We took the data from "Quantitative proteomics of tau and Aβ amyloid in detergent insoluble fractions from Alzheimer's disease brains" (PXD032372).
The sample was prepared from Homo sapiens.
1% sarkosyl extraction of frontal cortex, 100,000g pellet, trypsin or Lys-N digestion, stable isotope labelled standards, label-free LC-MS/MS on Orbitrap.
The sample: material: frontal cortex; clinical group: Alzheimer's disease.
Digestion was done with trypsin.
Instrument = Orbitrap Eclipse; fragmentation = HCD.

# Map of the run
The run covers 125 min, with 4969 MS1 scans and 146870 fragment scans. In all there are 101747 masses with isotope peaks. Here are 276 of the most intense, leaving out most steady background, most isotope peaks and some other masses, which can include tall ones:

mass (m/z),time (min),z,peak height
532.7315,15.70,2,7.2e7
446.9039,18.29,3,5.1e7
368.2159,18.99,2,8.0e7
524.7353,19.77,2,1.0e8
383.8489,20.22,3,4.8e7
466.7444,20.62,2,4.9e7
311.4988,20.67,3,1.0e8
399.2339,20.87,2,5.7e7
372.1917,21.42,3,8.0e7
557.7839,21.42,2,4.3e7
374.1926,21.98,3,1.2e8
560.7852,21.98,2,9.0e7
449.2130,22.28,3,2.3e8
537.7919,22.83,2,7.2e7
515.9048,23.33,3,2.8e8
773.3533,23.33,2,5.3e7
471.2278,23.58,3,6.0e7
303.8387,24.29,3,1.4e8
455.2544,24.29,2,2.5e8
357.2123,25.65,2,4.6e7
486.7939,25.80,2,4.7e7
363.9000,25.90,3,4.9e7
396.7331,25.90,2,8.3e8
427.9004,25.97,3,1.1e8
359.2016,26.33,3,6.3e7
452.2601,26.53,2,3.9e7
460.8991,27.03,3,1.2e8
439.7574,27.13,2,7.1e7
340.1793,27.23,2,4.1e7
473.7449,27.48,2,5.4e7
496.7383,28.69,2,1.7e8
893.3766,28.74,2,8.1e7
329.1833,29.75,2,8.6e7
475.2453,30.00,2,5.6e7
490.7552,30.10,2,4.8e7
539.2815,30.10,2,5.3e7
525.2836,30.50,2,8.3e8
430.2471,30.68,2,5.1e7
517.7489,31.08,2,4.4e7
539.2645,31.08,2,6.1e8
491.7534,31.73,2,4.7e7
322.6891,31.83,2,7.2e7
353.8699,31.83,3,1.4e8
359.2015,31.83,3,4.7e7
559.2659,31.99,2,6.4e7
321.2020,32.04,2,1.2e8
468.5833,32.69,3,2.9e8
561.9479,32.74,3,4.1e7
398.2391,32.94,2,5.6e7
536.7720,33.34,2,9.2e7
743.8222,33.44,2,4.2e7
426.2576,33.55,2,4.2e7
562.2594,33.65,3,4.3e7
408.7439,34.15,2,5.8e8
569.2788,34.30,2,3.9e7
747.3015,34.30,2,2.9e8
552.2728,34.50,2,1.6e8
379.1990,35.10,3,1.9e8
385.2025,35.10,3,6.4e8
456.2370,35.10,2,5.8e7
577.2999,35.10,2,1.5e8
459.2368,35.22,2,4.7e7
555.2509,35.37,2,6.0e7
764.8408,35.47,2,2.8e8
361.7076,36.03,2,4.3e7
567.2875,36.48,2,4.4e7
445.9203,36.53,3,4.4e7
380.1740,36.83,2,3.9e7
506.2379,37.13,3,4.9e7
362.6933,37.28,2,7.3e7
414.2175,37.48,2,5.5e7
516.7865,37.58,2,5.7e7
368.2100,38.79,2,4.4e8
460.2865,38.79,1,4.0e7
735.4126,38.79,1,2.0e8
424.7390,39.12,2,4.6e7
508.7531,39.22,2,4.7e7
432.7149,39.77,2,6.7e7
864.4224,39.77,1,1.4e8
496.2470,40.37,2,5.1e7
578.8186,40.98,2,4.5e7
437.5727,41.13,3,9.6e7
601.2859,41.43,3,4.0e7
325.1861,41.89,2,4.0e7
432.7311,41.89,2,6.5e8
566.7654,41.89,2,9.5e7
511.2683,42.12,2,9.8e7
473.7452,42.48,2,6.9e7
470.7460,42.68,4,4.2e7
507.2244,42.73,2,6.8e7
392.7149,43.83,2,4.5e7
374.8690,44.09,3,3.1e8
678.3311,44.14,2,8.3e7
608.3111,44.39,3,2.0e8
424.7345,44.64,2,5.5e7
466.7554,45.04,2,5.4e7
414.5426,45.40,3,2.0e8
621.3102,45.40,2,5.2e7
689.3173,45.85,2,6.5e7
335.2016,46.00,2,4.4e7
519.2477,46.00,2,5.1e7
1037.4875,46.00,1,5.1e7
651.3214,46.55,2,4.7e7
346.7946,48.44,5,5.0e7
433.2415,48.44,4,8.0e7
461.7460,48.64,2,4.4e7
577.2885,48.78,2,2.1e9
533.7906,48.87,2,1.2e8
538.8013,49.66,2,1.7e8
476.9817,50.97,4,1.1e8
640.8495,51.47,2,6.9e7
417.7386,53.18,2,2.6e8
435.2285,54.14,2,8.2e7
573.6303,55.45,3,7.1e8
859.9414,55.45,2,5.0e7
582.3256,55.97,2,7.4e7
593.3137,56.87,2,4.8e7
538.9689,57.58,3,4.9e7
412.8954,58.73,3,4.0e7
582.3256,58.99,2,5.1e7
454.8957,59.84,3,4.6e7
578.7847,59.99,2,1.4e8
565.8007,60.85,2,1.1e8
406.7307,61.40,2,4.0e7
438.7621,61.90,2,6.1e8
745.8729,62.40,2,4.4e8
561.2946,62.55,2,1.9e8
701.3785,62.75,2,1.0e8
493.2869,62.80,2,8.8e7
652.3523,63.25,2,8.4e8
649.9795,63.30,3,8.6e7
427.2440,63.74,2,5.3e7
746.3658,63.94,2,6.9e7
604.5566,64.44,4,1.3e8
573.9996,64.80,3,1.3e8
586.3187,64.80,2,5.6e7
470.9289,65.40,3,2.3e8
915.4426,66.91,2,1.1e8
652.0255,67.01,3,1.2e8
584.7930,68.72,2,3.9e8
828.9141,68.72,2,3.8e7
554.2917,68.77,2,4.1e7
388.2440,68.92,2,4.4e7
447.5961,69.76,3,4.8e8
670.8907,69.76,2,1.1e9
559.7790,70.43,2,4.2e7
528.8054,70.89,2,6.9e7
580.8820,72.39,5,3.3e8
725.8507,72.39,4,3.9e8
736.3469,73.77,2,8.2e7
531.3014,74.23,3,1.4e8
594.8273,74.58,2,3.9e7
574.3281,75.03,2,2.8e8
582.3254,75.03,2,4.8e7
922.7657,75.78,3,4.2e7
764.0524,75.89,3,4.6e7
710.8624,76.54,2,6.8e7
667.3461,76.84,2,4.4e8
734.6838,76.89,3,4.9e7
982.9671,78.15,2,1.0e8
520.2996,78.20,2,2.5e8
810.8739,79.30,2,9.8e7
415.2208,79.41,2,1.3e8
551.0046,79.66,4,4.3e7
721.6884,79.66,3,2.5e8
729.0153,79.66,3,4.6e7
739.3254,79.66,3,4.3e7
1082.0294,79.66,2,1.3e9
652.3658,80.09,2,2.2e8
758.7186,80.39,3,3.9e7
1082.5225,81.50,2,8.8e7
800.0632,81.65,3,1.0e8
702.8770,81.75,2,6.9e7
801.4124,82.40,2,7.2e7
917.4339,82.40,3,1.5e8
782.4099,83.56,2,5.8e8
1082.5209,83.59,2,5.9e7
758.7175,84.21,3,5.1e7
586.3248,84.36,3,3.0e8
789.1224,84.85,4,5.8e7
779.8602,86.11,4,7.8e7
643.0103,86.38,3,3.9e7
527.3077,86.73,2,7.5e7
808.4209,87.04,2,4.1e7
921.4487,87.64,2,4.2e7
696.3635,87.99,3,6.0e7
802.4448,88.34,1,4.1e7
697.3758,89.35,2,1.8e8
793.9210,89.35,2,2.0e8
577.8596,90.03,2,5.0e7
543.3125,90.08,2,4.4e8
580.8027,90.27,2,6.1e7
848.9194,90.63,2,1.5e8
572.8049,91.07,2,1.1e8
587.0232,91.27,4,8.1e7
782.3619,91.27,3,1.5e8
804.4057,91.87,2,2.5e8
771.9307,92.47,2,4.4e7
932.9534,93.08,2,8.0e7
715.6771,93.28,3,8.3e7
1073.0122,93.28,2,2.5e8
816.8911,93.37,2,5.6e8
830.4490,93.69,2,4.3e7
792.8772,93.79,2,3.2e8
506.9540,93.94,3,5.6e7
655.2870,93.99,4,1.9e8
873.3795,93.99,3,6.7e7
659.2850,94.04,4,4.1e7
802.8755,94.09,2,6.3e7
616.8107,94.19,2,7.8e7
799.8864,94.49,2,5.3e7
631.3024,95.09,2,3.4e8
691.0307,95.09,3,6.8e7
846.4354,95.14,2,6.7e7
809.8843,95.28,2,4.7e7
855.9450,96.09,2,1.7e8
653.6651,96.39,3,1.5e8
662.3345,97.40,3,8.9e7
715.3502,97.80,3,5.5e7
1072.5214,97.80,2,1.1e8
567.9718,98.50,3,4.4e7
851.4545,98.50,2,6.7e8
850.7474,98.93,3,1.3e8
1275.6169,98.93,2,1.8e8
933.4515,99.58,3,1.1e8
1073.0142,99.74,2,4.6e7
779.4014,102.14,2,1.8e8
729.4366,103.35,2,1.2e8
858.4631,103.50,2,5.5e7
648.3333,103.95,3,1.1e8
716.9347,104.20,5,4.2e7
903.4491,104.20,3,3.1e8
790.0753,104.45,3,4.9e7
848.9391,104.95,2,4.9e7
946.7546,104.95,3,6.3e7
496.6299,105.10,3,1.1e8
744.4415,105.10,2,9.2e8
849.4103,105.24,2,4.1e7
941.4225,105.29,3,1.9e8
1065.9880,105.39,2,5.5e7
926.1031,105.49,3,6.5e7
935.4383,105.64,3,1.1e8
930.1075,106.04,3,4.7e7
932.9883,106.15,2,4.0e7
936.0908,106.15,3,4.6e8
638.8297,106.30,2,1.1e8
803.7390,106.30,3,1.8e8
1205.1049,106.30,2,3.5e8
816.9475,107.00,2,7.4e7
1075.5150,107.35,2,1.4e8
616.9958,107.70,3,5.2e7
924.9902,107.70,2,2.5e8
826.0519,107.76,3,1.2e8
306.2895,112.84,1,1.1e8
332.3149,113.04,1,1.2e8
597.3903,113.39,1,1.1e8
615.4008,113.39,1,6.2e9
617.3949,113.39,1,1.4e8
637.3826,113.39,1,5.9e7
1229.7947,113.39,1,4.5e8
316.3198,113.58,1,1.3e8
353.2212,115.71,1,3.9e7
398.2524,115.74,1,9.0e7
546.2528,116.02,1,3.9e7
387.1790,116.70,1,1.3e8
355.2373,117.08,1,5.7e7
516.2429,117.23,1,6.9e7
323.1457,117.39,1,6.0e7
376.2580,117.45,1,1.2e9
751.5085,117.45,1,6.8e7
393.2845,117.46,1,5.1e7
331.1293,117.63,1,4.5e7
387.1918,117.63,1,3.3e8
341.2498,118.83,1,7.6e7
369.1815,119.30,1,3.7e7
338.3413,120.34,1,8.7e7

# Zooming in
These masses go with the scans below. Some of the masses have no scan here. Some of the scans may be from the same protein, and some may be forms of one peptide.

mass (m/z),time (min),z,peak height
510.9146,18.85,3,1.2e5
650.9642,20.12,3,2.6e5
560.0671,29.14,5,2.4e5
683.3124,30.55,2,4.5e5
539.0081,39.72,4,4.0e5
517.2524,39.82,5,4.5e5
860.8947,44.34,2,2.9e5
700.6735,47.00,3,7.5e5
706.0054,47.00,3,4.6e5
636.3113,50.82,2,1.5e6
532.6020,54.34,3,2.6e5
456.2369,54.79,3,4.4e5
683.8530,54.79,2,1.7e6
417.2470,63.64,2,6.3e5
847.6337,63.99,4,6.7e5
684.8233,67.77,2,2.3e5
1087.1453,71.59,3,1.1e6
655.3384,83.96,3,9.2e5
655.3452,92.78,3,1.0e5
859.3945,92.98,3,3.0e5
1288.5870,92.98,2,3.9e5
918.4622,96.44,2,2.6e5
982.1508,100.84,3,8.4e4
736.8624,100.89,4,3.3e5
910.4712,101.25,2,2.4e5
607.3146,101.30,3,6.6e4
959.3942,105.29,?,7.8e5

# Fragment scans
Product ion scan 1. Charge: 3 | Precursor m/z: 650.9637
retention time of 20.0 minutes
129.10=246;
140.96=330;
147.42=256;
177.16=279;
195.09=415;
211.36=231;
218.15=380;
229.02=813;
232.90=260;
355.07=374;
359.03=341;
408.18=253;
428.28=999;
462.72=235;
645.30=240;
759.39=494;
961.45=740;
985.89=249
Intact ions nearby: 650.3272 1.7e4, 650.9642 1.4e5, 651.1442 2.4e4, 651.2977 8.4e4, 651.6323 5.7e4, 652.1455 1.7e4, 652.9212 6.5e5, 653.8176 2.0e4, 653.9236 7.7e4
Match: GHKHEDGTQSDSEDPLAK
Probability: 90%
What each peak is: [(129.10, "y1-H2O"), (195.09, "b2"), (218.15, "y2"), (428.28, "y4"), (645.30, "precursor-NH3^3+"), (759.39, "y7"), (961.45, "y9")]

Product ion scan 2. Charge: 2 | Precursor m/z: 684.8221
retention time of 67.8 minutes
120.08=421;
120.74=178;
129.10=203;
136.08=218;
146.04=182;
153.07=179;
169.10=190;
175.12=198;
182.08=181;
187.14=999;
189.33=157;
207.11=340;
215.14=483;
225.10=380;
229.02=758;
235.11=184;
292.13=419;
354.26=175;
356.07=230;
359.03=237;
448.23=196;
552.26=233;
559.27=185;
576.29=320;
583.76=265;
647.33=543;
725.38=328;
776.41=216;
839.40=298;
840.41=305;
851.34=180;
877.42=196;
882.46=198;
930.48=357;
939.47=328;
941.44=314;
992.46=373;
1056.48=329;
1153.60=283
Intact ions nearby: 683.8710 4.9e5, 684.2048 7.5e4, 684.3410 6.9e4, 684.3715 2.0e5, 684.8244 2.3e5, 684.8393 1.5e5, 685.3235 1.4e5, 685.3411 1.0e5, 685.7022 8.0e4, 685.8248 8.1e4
Match: LAQDFM[+15.9949]AQC[+57.0215]LR
Probability: 99%
What each peak is: [(120.08, "Imm-F"), (175.12, "y1"), (448.23, "y3"), (559.27, "y4-NH3"), (576.29, "y4"), (583.76, "y9-H2O^2+"), (647.33, "y5"), (941.44, "y7"), (992.46, "y8-CH4SO"), (1056.48, "y8")]

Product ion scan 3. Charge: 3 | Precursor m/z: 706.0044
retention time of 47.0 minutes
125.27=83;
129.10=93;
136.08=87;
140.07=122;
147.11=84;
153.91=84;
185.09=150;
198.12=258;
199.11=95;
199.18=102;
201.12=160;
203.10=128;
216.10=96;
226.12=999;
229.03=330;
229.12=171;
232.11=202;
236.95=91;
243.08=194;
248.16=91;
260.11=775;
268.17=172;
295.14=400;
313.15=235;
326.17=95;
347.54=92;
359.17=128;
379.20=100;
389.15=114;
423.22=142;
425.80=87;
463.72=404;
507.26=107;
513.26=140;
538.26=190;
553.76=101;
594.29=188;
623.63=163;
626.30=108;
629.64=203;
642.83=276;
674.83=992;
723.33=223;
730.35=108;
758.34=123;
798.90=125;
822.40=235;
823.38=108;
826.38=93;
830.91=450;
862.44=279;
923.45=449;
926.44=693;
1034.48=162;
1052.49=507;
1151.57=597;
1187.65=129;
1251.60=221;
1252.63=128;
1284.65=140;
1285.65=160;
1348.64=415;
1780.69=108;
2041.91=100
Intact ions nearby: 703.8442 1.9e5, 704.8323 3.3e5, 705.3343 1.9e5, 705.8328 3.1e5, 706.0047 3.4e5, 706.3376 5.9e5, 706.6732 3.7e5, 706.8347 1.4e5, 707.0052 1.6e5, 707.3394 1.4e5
Match: ETPQPSQPPEVPAHEM[+15.9949]PTK
Probability: 90%
What each peak is: [(129.10, "y1-H2O"), (147.11, "y1"), (203.10, "a2"), (248.16, "y2"), (268.17, "internal VPA"), (295.14, "internal QPS-H2O"), (313.15, "internal QPS"), (326.17, "internal PEV"), (423.22, "internal PPEV"), (463.72, "y8^2+"), (507.26, "internal PSQPP"), (513.26, "y9^2+"), (538.26, "internal PQPSQ"), (626.30, "y11^2+"), (642.83, "y12-CH4SO^2+"), (674.83, "y12^2+"), (730.35, "y13-NH3^2+"), (758.34, "y6"), (798.90, "y15-CH4SO^2+"), (822.40, "y15-NH3^2+"), (830.91, "y15^2+"), (862.44, "y8-CH4SO"), (926.44, "y8"), (1251.60, "y11"), (1284.65, "y12-CH4SO"), (1348.64, "y12")]

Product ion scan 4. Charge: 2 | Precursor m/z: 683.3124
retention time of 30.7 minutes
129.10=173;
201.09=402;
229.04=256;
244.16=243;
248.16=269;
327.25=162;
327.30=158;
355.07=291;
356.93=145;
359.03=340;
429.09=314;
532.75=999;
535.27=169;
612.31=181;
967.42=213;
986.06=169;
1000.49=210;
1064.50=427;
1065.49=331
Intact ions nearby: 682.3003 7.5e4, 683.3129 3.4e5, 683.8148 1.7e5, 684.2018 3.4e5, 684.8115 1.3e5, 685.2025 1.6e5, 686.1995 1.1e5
Match: EATPGEM[+15.9949]VSAETK
Probability: 90%
What each peak is: [(129.10, "y1-H2O"), (201.09, "b2"), (248.16, "y2"), (532.75, "y10^2+"), (535.27, "y5"), (1000.49, "y10-CH4SO"), (1064.50, "y10")]

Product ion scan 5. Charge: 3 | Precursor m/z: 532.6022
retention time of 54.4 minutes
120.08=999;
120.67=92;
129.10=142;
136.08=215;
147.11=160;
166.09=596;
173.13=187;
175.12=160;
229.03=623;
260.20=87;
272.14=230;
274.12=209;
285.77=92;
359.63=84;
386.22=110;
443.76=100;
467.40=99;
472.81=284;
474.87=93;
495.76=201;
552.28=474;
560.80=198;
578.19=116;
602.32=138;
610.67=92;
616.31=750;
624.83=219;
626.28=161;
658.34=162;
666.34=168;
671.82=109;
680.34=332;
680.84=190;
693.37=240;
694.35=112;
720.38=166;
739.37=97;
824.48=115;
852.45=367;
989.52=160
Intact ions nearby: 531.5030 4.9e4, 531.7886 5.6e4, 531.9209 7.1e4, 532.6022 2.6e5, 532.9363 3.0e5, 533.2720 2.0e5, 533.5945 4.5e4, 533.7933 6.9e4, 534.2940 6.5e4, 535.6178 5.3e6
Match: RDPQELLHNQQAF
Probability: 99%
What each peak is: [(120.08, "Imm-F"), (166.09, "y1"), (272.14, "b2"), (552.28, "b9^2+"), (616.31, "b10^2+"), (626.28, "b5"), (671.82, "b11-NH3^2+"), (680.34, "b11^2+"), (739.37, "b6"), (852.45, "b7"), (989.52, "b8")]

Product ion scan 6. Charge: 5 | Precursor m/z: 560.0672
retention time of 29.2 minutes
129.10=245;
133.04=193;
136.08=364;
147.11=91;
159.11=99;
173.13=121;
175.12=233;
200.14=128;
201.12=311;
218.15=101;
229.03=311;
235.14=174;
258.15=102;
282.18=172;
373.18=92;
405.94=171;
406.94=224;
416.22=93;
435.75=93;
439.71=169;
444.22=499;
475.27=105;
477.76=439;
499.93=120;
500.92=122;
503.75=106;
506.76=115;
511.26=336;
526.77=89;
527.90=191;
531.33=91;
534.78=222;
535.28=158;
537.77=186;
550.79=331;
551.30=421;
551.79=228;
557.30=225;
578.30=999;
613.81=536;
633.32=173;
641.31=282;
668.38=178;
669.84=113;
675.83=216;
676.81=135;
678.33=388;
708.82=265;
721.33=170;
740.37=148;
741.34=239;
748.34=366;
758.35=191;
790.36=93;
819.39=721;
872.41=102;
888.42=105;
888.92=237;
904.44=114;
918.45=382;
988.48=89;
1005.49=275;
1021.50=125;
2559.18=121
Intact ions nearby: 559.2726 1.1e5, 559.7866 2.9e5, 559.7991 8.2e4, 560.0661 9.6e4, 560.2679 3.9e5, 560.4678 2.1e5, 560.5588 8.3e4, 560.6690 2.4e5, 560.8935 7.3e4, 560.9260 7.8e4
Match: RSEALPEHTPYC[+57.0215]EASNPRPEKGDR
Probability: 99%
What each peak is: [(133.04, "Imm-C(cam)"), (136.08, "Imm-Y"), (175.12, "y1"), (282.18, "internal ALP"), (373.18, "b3"), (416.22, "a4"), (444.22, "b4"), (475.27, "y4"), (477.76, "y8^2+"), (511.26, "b9^2+"), (534.78, "y9^2+"), (557.30, "b5"), (578.30, "y10^2+"), (613.81, "y11^2+"), (641.31, "b11^2+"), (678.33, "y12^2+"), (721.33, "b12^2+"), (758.35, "y13^2+"), (888.42, "y15^2+"), (1021.50, "b9")]

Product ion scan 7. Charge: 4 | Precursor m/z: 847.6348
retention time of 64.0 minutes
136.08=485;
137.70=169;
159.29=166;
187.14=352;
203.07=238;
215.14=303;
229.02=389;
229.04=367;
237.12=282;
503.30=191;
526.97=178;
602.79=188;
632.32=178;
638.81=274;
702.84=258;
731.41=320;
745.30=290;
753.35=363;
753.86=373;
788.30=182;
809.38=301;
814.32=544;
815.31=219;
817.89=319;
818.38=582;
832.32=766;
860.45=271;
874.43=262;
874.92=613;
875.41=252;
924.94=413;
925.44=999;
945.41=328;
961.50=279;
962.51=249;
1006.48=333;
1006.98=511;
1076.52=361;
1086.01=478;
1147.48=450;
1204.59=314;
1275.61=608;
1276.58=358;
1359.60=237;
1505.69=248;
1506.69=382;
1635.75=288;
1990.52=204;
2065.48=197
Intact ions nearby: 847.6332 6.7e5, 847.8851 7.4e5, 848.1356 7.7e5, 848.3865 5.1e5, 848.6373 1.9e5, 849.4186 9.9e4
Match: KQEEDDSLSDAGTYTIETEAQDTEVEEARK
Probability: 99%
What each peak is: [(136.08, "Imm-Y"), (187.14, "internal TI-CO"), (203.07, "internal DS"), (215.14, "internal TI"), (503.30, "y4"), (602.79, "y10^2+"), (702.84, "y12^2+"), (731.41, "y6"), (745.30, "b6"), (753.35, "y13^2+"), (753.86, "y13^2+ iso1"), (809.38, "y14-NH3^2+"), (814.32, "b7-H2O"), (815.31, "b7-NH3"), (817.89, "y14^2+"), (832.32, "b7"), (860.45, "y7"), (874.43, "y15^2+"), (924.94, "y16^2+"), (945.41, "b8"), (961.50, "y8"), (1006.48, "y17^2+"), (1006.98, "y17^2+ iso1"), (1076.52, "y9"), (1147.48, "b10"), (1204.59, "y10"), (1275.61, "y11"), (1505.69, "y13"), (1506.69, "y13 iso1")]

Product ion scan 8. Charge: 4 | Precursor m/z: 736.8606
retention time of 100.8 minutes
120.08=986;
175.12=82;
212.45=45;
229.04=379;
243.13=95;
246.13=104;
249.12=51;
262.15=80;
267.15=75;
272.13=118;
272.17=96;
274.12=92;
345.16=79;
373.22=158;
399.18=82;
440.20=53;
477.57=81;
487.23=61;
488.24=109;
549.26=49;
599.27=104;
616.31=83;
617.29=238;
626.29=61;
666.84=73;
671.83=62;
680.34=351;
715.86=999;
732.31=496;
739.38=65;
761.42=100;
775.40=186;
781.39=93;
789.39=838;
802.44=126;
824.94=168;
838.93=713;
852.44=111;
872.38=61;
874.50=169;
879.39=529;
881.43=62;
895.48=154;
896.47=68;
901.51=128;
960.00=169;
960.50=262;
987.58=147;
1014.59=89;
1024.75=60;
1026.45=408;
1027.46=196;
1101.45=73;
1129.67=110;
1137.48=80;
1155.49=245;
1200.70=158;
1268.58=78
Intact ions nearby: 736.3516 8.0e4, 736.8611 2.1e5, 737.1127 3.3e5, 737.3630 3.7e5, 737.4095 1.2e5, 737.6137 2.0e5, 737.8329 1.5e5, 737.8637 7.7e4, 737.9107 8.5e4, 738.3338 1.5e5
Against scan 5, the neutral mass is about 1348.63 Da heavier. Shared peaks include scan 5's b2, b5, b6, b10^2+ and b11^2+.
Match: RDPQELLHNQQAFVIEFFDEDTPR
Probability: 99%
What each peak is: [(120.08, "Imm-F"), (175.12, "y1"), (243.13, "internal EL"), (249.12, "b4^2+"), (272.13, "b2"), (272.17, "y2"), (373.22, "y3"), (440.20, "y7^2+"), (477.57, "b12^3+"), (488.24, "y4"), (599.27, "y5-H2O"), (616.31, "b10^2+"), (617.29, "y5"), (626.29, "b5"), (671.83, "b11-NH3^2+"), (680.34, "b11^2+"), (715.86, "b12^2+"), (732.31, "y6"), (739.38, "b6"), (789.39, "b13^2+"), (838.93, "b14^2+"), (879.39, "y7"), (960.00, "b16^2+"), (960.50, "b16^2+ iso1"), (1026.45, "y8"), (1137.48, "y9-H2O"), (1155.49, "y9"), (1268.58, "y10")]
Probable co-eluting peptide: C[+57.0215]LAAALIVLTESGR/2 at m/z 737.41, with b2 274.12, b3 345.16, b5 487.23, y5 549.26, y7 761.42, y8 874.50, y9 987.58, y12 1200.70

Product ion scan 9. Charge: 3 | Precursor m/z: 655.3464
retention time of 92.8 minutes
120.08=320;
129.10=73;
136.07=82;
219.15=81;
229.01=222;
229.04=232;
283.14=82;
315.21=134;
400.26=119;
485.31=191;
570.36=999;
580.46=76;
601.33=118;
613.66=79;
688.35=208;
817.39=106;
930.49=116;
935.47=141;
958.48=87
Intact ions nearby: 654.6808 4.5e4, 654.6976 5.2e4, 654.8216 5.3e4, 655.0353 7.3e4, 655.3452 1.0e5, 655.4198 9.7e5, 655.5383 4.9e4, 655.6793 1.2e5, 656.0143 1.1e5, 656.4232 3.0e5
Match: KM[+15.9949]IDQVFGVLESPELSR
Probability: 90%
What each peak is: [(120.08, "Imm-F"), (601.33, "y5"), (688.35, "y6"), (817.39, "y7"), (930.49, "y8"), (935.47, "b8")]

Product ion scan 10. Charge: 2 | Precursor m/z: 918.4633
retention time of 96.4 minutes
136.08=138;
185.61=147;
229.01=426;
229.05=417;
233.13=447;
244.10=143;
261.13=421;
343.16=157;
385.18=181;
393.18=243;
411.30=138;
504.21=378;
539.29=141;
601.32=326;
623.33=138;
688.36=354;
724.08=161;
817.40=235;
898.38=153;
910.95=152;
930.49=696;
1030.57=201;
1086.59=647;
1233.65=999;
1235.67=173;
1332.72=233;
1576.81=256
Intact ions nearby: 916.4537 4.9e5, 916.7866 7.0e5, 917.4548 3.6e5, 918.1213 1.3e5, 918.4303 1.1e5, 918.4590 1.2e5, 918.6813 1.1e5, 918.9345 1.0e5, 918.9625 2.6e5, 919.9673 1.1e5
Relative to scan 9, the neutral mass is about 128.11 Da lighter. Recurring here: scan 9's y5, y6, y7 and y8.
Match: M[+15.9949]IDQVFGVLESPELSR
Probability: 99%
What each peak is: [(233.13, "a2"), (261.13, "b2"), (343.16, "internal DQV"), (504.21, "b4"), (601.32, "y5"), (688.36, "y6"), (817.40, "y7"), (930.49, "y8"), (1086.59, "y10"), (1233.65, "y11"), (1332.72, "y12")]

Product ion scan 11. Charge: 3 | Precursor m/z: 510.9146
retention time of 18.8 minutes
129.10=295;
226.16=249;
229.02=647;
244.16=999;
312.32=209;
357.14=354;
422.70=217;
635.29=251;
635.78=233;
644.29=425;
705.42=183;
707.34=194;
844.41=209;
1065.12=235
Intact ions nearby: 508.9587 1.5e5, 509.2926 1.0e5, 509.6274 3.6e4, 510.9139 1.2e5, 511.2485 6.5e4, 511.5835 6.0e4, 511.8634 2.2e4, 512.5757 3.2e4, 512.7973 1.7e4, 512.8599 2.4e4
Match: RSQSFTHSPSGDPK
Probability: 60%
What each peak is: [(129.10, "y1-H2O"), (226.16, "y2-H2O"), (244.16, "y2"), (357.14, "internal PSGD"), (422.70, "b7^2+"), (635.29, "b12-H2O^2+"), (635.78, "b12-NH3^2+"), (644.29, "b12^2+"), (707.34, "b6"), (844.41, "b7")]

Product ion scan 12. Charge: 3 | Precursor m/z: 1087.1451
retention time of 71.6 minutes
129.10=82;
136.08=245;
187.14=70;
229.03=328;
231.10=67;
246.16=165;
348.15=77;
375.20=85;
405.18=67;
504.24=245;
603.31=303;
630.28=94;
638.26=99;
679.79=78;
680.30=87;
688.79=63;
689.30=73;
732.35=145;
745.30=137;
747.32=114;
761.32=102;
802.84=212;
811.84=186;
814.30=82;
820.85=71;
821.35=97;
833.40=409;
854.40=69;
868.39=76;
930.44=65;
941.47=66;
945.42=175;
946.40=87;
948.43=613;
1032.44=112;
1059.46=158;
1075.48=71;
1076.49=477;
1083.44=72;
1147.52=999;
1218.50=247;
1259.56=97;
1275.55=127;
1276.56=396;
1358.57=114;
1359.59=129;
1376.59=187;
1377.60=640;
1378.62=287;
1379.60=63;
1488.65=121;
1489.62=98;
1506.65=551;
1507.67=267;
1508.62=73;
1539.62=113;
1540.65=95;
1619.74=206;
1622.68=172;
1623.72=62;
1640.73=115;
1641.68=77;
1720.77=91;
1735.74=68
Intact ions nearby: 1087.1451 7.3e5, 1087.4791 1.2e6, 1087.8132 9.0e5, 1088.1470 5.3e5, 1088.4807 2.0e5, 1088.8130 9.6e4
Against scan 7, this peptide measures about 128.10 Da lighter. Recurring here: scan 7's b6 and b8. Shifted by that mass: scan 7's y4 to 375.20 (y3 here), y6 to 603.31 (y5 here), y7 to 732.35 (y6 here), y8 to 833.40 (y7 here), y9 to 948.43 (y8 here).
Match: KQEEDDSLSDAGTYTIETEAQDTEVEEAR
Probability: 99%
What each peak is: [(136.08, "Imm-Y"), (231.10, "internal ET"), (246.16, "y2"), (375.20, "y3"), (504.24, "y4"), (603.31, "y5"), (630.28, "b5"), (638.26, "b12^2+"), (679.79, "b13-H2O^2+"), (680.30, "y12-H2O^2+"), (688.79, "b13^2+"), (689.30, "y12^2+"), (732.35, "y6"), (745.30, "b6"), (761.32, "b14-H2O^2+"), (811.84, "b15-H2O^2+"), (820.85, "b15^2+"), (821.35, "b15^2+ iso1"), (833.40, "y7"), (868.39, "b16-H2O^2+"), (945.42, "b8"), (948.43, "y8"), (1032.44, "b9"), (1059.46, "y9-NH3"), (1076.49, "y9"), (1147.52, "y10"), (1218.50, "b11"), (1275.55, "b12"), (1276.56, "y11"), (1358.57, "b13-H2O"), (1359.59, "y12-H2O"), (1376.59, "b13"), (1377.60, "y12"), (1378.62, "b25^2+"), (1488.65, "y13-H2O"), (1489.62, "y13-NH3"), (1506.65, "y13"), (1507.67, "b27^2+"), (1539.62, "b14"), (1619.74, "y14"), (1622.68, "b15-H2O"), (1720.77, "y15"), (1735.74, "b16-H2O")]

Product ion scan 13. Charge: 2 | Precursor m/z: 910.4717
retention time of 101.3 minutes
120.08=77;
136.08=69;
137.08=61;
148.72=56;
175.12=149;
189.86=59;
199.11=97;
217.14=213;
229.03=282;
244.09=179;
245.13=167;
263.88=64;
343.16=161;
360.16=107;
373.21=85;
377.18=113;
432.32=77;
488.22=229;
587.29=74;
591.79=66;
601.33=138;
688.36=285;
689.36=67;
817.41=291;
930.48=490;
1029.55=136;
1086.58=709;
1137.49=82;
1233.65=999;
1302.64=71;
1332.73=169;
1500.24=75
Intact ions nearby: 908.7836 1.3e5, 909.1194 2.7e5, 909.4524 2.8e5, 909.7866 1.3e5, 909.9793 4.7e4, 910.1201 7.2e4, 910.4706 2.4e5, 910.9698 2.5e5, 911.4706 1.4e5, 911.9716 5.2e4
Against scan 10, the neutral mass is about 15.98 Da lighter. Recurring here: scan 10's y5, y6, y7, y8, y10, y11 and y12. Moved by the same mass: scan 10's b4 to 488.22.
Match: MIDQVFGVLESPELSR
Probability: 90%
What each peak is: [(120.08, "Imm-F"), (175.12, "y1"), (217.14, "a2"), (244.09, "internal DQ"), (245.13, "b2"), (343.16, "internal DQV"), (360.16, "b3"), (488.22, "b4"), (587.29, "b5"), (601.33, "y5"), (688.36, "y6"), (817.41, "y7"), (930.48, "y8"), (1029.55, "y9"), (1086.58, "y10"), (1233.65, "y11"), (1332.73, "y12")]

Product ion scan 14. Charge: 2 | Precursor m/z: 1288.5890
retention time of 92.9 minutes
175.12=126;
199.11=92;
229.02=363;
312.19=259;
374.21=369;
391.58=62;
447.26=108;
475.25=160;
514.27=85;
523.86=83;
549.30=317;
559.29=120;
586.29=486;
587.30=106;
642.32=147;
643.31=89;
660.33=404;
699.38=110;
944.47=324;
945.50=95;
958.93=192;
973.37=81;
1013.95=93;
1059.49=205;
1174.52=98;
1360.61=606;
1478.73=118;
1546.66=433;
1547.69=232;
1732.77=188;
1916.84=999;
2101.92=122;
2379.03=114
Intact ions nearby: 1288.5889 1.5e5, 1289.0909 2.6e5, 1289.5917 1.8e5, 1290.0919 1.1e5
Match: TPLYGQPSWWGEDDGSTLPDAQR
Probability: 99%
What each peak is: [(175.12, "y1"), (199.11, "b2"), (312.19, "b3"), (374.21, "y3"), (475.25, "b4"), (514.27, "b5-H2O"), (586.29, "y5"), (642.32, "b6-H2O"), (643.31, "b6-NH3"), (660.33, "b6"), (699.38, "y6"), (944.47, "y9"), (958.93, "y17^2+"), (1013.95, "y18-H2O^2+"), (1059.49, "y10"), (1174.52, "y11"), (1360.61, "y13"), (1546.66, "y14"), (1732.77, "y15"), (1916.84, "y17"), (2101.92, "y19")]

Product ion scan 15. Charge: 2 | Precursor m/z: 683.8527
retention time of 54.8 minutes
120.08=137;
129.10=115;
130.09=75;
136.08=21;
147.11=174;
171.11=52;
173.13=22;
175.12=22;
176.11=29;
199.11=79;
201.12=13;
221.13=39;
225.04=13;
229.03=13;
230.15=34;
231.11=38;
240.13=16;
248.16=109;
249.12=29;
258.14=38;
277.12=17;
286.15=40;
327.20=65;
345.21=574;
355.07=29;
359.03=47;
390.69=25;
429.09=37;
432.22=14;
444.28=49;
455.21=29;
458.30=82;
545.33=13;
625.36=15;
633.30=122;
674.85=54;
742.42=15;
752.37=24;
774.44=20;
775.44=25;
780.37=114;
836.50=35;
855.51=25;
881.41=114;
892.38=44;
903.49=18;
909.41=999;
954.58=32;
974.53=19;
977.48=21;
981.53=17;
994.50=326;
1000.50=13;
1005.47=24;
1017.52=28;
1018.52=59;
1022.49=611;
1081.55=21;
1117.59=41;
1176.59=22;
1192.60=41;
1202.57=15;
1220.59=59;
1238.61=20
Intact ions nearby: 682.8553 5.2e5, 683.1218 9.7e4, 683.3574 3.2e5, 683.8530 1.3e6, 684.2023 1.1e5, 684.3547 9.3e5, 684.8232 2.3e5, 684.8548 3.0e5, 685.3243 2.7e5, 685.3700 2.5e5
Match: REPSYFEIPTK
Probability: 99%
What each peak is: [(120.08, "Imm-F"), (129.10, "y1-H2O"), (130.09, "y1-NH3"), (136.08, "Imm-Y"), (147.11, "y1"), (171.11, "internal PT-CO"), (199.11, "internal PT"), (230.15, "y2-H2O"), (248.16, "y2"), (277.12, "internal FE"), (286.15, "b2"), (327.20, "y3-H2O"), (345.21, "y3"), (390.69, "b6^2+"), (455.21, "b7^2+"), (458.30, "y4"), (633.30, "b5"), (674.85, "precursor-H2O^2+"), (752.37, "a6"), (780.37, "b6"), (881.41, "a7"), (892.38, "b7-NH3"), (909.41, "b7"), (994.50, "a8"), (1005.47, "b8-NH3"), (1022.49, "b8"), (1081.55, "y9"), (1192.60, "y10-H2O"), (1202.57, "b10-H2O"), (1220.59, "b10")]
Probable co-eluting peptide: FTVDQTQTPSLK/2 at m/z 682.86, with b2 249.12, y4 444.28, y5 545.33, y7 774.44, y9 1017.52

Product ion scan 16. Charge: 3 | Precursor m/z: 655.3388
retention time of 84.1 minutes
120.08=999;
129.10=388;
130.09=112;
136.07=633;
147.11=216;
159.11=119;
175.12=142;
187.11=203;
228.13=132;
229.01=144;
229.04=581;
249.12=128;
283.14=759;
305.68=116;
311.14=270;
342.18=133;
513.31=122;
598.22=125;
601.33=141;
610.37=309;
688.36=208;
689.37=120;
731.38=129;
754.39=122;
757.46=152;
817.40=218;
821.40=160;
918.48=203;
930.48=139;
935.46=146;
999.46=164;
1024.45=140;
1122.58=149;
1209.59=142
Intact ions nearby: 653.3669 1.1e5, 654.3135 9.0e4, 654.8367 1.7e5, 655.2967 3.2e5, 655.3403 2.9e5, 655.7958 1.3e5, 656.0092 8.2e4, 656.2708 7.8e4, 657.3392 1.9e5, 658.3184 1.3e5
Same precursor as scan 9, but 9 min earlier. Shared peaks include scan 9's b8, y5, y6, y7 and y8.
Match: KM[+15.9949]IDQVFGVLESPELSR
Probability: 90%
What each peak is: [(120.08, "Imm-F"), (175.12, "y1"), (601.33, "y5"), (688.36, "y6"), (731.38, "b6"), (817.40, "y7"), (918.48, "y16^2+"), (930.48, "y8"), (935.46, "b8")]

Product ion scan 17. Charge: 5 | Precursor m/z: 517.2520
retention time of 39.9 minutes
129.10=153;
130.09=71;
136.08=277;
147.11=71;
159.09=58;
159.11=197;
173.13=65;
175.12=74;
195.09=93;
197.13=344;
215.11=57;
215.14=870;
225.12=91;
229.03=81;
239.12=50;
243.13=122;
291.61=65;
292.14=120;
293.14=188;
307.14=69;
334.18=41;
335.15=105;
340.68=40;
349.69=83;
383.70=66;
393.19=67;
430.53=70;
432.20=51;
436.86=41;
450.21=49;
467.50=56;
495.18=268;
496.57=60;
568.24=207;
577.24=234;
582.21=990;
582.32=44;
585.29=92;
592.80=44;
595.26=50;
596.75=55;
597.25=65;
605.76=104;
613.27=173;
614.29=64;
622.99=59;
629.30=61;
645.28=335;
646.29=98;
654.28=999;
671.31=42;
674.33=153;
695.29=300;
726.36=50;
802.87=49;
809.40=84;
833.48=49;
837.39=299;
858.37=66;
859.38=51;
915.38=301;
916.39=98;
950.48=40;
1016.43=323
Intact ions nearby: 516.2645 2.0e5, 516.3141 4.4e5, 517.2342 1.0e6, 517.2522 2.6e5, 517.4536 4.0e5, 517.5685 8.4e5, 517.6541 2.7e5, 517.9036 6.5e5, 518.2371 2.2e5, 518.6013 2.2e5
Match: SVDKQHAVINYDQDRDEHWVK
Probability: 90%
What each peak is: [(129.10, "y1-H2O"), (130.09, "y1-NH3"), (136.08, "Imm-Y"), (147.11, "y1"), (159.09, "Imm-W"), (159.11, "a2"), (340.68, "y5-H2O^2+"), (349.69, "y5^2+"), (383.70, "b7^2+"), (802.87, "y12^2+")]

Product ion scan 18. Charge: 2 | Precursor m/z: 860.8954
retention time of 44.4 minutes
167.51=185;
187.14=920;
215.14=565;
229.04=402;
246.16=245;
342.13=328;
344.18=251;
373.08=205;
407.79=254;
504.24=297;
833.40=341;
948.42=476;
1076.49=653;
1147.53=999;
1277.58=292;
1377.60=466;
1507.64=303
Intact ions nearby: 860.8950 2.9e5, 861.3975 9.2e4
Relative to scan 12, this peptide measures about 1538.64 Da lighter. Recurring here: scan 12's y2, y4, y7, y8, y9, y10 and y12.
Match: TIETEAQDTEVEEAR
Probability: 99%
What each peak is: [(187.14, "a2"), (215.14, "b2"), (246.16, "y2"), (344.18, "b3"), (504.24, "y4"), (833.40, "y7"), (948.42, "y8"), (1076.49, "y9"), (1147.53, "y10"), (1377.60, "y12")]

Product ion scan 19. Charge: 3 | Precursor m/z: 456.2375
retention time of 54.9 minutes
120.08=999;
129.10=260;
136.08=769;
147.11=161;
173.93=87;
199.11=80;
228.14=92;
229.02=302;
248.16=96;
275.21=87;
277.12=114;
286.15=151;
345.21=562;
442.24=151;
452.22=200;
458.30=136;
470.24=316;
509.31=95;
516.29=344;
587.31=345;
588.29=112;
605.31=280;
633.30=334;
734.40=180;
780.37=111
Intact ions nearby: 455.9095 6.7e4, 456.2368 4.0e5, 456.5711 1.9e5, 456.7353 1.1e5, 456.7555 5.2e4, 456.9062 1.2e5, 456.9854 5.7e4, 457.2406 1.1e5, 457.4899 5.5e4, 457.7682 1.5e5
The same neutral mass as scan 15, in a different charge state and at about the same time. Recurring here: that scan's b2, b5, b6, y1, y2, y3 and y4.
Match: REPSYFEIPTK
Probability: 99%
What each peak is: [(120.08, "Imm-F"), (129.10, "y1-H2O"), (136.08, "Imm-Y"), (147.11, "y1"), (199.11, "internal PT"), (248.16, "y2"), (277.12, "internal FE"), (286.15, "b2"), (345.21, "y3"), (442.24, "a4"), (452.22, "b4-H2O"), (458.30, "y4"), (470.24, "b4"), (605.31, "a5"), (633.30, "b5"), (734.40, "y6"), (780.37, "b6")]

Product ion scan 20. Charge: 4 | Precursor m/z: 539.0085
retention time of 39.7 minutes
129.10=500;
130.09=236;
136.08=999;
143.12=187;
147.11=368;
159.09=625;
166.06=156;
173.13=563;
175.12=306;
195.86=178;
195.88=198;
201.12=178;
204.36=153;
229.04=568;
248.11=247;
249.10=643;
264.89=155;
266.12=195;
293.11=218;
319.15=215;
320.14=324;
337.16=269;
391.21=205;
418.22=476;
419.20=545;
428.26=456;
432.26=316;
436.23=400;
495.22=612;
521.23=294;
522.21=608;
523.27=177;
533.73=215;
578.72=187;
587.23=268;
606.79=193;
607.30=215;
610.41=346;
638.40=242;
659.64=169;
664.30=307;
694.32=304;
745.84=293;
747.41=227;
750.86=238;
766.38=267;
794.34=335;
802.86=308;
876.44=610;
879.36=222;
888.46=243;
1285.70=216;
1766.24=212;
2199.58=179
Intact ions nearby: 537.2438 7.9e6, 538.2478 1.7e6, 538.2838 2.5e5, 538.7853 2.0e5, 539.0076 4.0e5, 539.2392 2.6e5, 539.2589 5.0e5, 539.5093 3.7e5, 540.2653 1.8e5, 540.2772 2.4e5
Match: QHAVINYDQDRDEHWVK
Probability: 99%
What each peak is: [(129.10, "y1-H2O"), (130.09, "y1-NH3"), (136.08, "Imm-Y"), (147.11, "y1"), (159.09, "Imm-W"), (248.11, "b2-H2O"), (249.10, "b2-NH3"), (266.12, "b2"), (319.15, "b3-H2O"), (320.14, "b3-NH3"), (337.16, "b3"), (418.22, "b4-H2O"), (419.20, "b4-NH3"), (432.26, "y3"), (436.23, "b4"), (606.79, "y9^2+"), (607.30, "y9^2+ iso1"), (664.30, "y10^2+"), (745.84, "y11^2+"), (794.34, "y12-NH3^2+"), (802.86, "y12^2+")]

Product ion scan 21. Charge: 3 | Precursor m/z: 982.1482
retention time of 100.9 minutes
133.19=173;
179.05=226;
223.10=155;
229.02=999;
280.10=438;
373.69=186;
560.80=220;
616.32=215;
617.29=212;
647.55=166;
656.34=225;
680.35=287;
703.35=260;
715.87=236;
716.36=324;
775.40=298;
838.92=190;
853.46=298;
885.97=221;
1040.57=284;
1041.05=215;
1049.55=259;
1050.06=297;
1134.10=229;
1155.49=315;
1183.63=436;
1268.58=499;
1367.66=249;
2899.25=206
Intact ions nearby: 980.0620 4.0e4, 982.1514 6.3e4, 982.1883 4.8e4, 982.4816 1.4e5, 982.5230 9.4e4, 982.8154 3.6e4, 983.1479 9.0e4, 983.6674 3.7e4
The same neutral mass as scan 8, in a different charge state and at about the same time. Recurring here: scan 8's b10^2+, b11^2+, b12^2+, b14^2+, y5, y9 and y10.
Match: RDPQELLHNQQAFVIEFFDEDTPR
Probability: 90%
What each peak is: [(616.32, "b10^2+"), (617.29, "y5"), (680.35, "b11^2+"), (715.87, "b12^2+"), (716.36, "b12^2+ iso1"), (838.92, "b14^2+"), (1155.49, "y9"), (1268.58, "y10"), (1367.66, "y11")]

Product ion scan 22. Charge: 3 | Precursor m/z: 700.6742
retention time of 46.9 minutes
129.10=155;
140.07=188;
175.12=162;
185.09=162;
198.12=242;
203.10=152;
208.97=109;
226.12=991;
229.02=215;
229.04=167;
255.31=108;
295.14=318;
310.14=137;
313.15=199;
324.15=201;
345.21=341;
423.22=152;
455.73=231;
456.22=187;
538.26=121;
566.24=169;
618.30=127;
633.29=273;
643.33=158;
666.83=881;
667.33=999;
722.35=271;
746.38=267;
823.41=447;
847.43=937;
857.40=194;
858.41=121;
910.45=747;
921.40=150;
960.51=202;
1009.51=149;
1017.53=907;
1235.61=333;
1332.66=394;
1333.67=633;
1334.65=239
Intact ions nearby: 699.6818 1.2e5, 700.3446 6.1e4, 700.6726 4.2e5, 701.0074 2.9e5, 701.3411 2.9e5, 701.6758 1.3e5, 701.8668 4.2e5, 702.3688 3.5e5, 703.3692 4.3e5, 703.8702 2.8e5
Against scan 3, the neutral mass is about 15.99 Da lighter. Moved by the same mass, divided by the ion's charge: that scan's y8 to 910.45, y8^2+ to 455.73, y11 to 1235.61, y12 to 1332.66, y12^2+ to 666.83.
Match: ETPQPSQPPEVPAHEMPTK
Probability: 90%
What each peak is: [(129.10, "y1-H2O"), (203.10, "a2"), (295.14, "internal QPS-H2O"), (310.14, "b3-H2O"), (313.15, "internal QPS"), (324.15, "internal PPE"), (345.21, "y3"), (423.22, "internal PPEV"), (455.73, "y8^2+"), (538.26, "internal PQPSQ"), (566.24, "internal PAHEM"), (666.83, "y12^2+"), (667.33, "y12^2+ iso1"), (722.35, "y13-NH3^2+"), (910.45, "y8"), (1009.51, "y9"), (1235.61, "y11"), (1332.66, "y12"), (1333.67, "y12 iso1")]

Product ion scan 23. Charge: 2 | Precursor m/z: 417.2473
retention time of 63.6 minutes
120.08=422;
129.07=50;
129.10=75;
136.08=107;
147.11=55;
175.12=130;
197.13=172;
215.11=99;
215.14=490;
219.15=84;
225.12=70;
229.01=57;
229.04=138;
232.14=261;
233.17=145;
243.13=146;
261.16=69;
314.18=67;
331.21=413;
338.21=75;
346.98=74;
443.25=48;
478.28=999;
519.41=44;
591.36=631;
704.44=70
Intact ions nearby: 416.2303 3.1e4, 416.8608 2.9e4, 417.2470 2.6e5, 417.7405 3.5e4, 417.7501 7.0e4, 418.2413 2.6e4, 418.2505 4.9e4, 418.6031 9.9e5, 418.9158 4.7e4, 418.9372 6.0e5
Match: ELIFVGR
Probability: 99%
What each peak is: [(120.08, "Imm-F"), (175.12, "y1"), (215.11, "y2-NH3"), (215.14, "a2"), (225.12, "b2-H2O"), (232.14, "y2"), (233.17, "internal IF-CO"), (243.13, "b2"), (261.16, "internal IF"), (314.18, "y3-NH3"), (331.21, "y3"), (338.21, "b3-H2O"), (478.28, "y4"), (591.36, "y5"), (704.44, "y6")]

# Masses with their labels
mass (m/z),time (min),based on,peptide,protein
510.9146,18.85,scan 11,RSQSFTHSPSGDPK (uncertain),"CEP170B, if the peptide is right"
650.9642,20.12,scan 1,GHKHEDGTQSDSEDPLAK,CEP170B
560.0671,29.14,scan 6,RSEALPEHTPYC[+57.0215]EASNPRPEKGDR,CEP170B
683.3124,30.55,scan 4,EATPGEM[+15.9949]VSAETK,CEP170B
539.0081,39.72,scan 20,QHAVINYDQDRDEHWVK,CEP170B
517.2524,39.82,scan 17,SVDKQHAVINYDQDRDEHWVK,CEP170B
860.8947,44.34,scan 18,TIETEAQDTEVEEAR,CEP170B
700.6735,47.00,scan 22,ETPQPSQPPEVPAHEMPTK,CEP170B
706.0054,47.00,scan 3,ETPQPSQPPEVPAHEM[+15.9949]PTK,CEP170B
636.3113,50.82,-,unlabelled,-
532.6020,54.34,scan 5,RDPQELLHNQQAF,CEP170B
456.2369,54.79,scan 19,REPSYFEIPTK,CEP170B (or a close relative)
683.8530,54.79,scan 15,REPSYFEIPTK,CEP170B (or a close relative)
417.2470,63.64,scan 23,ELIFVGR,CEP170B
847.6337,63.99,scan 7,KQEEDDSLSDAGTYTIETEAQDTEVEEARK,CEP170B
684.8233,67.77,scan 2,LAQDFM[+15.9949]AQC[+57.0215]LR,CEP170B
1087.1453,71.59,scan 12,KQEEDDSLSDAGTYTIETEAQDTEVEEAR,CEP170B
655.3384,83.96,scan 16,KM[+15.9949]IDQVFGVLESPELSR,CEP170B
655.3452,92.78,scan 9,KM[+15.9949]IDQVFGVLESPELSR,CEP170B
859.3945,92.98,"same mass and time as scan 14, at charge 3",TPLYGQPSWWGEDDGSTLPDAQR,CEP170B
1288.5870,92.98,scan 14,TPLYGQPSWWGEDDGSTLPDAQR,CEP170B
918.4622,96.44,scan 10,M[+15.9949]IDQVFGVLESPELSR,CEP170B
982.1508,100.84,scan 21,RDPQELLHNQQAFVIEFFDEDTPR,CEP170B
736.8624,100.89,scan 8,RDPQELLHNQQAFVIEFFDEDTPR,CEP170B
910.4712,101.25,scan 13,MIDQVFGVLESPELSR,CEP170B
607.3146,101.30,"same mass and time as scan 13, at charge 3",MIDQVFGVLESPELSR,CEP170B
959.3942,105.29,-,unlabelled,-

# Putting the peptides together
- Scans 1, 2, 3, 4, 5, 6, 7, 8, 9, 10, 12, 13, 14, 15, 16, 17, 18, 19, 20, 21, 22 and 23: 17 peptides of Centrosomal protein of 170 kDa protein B (CEP170B, Q9Y4F5). These scans cover residues 21-27, 38-58, 130-153, 164-186, 221-250, 301-313, 351-368, 392-415, 499-509 and 557-602 of its 1589 residues. 1 of the peptides could also come from a close relative. Scan 11 may belong here too.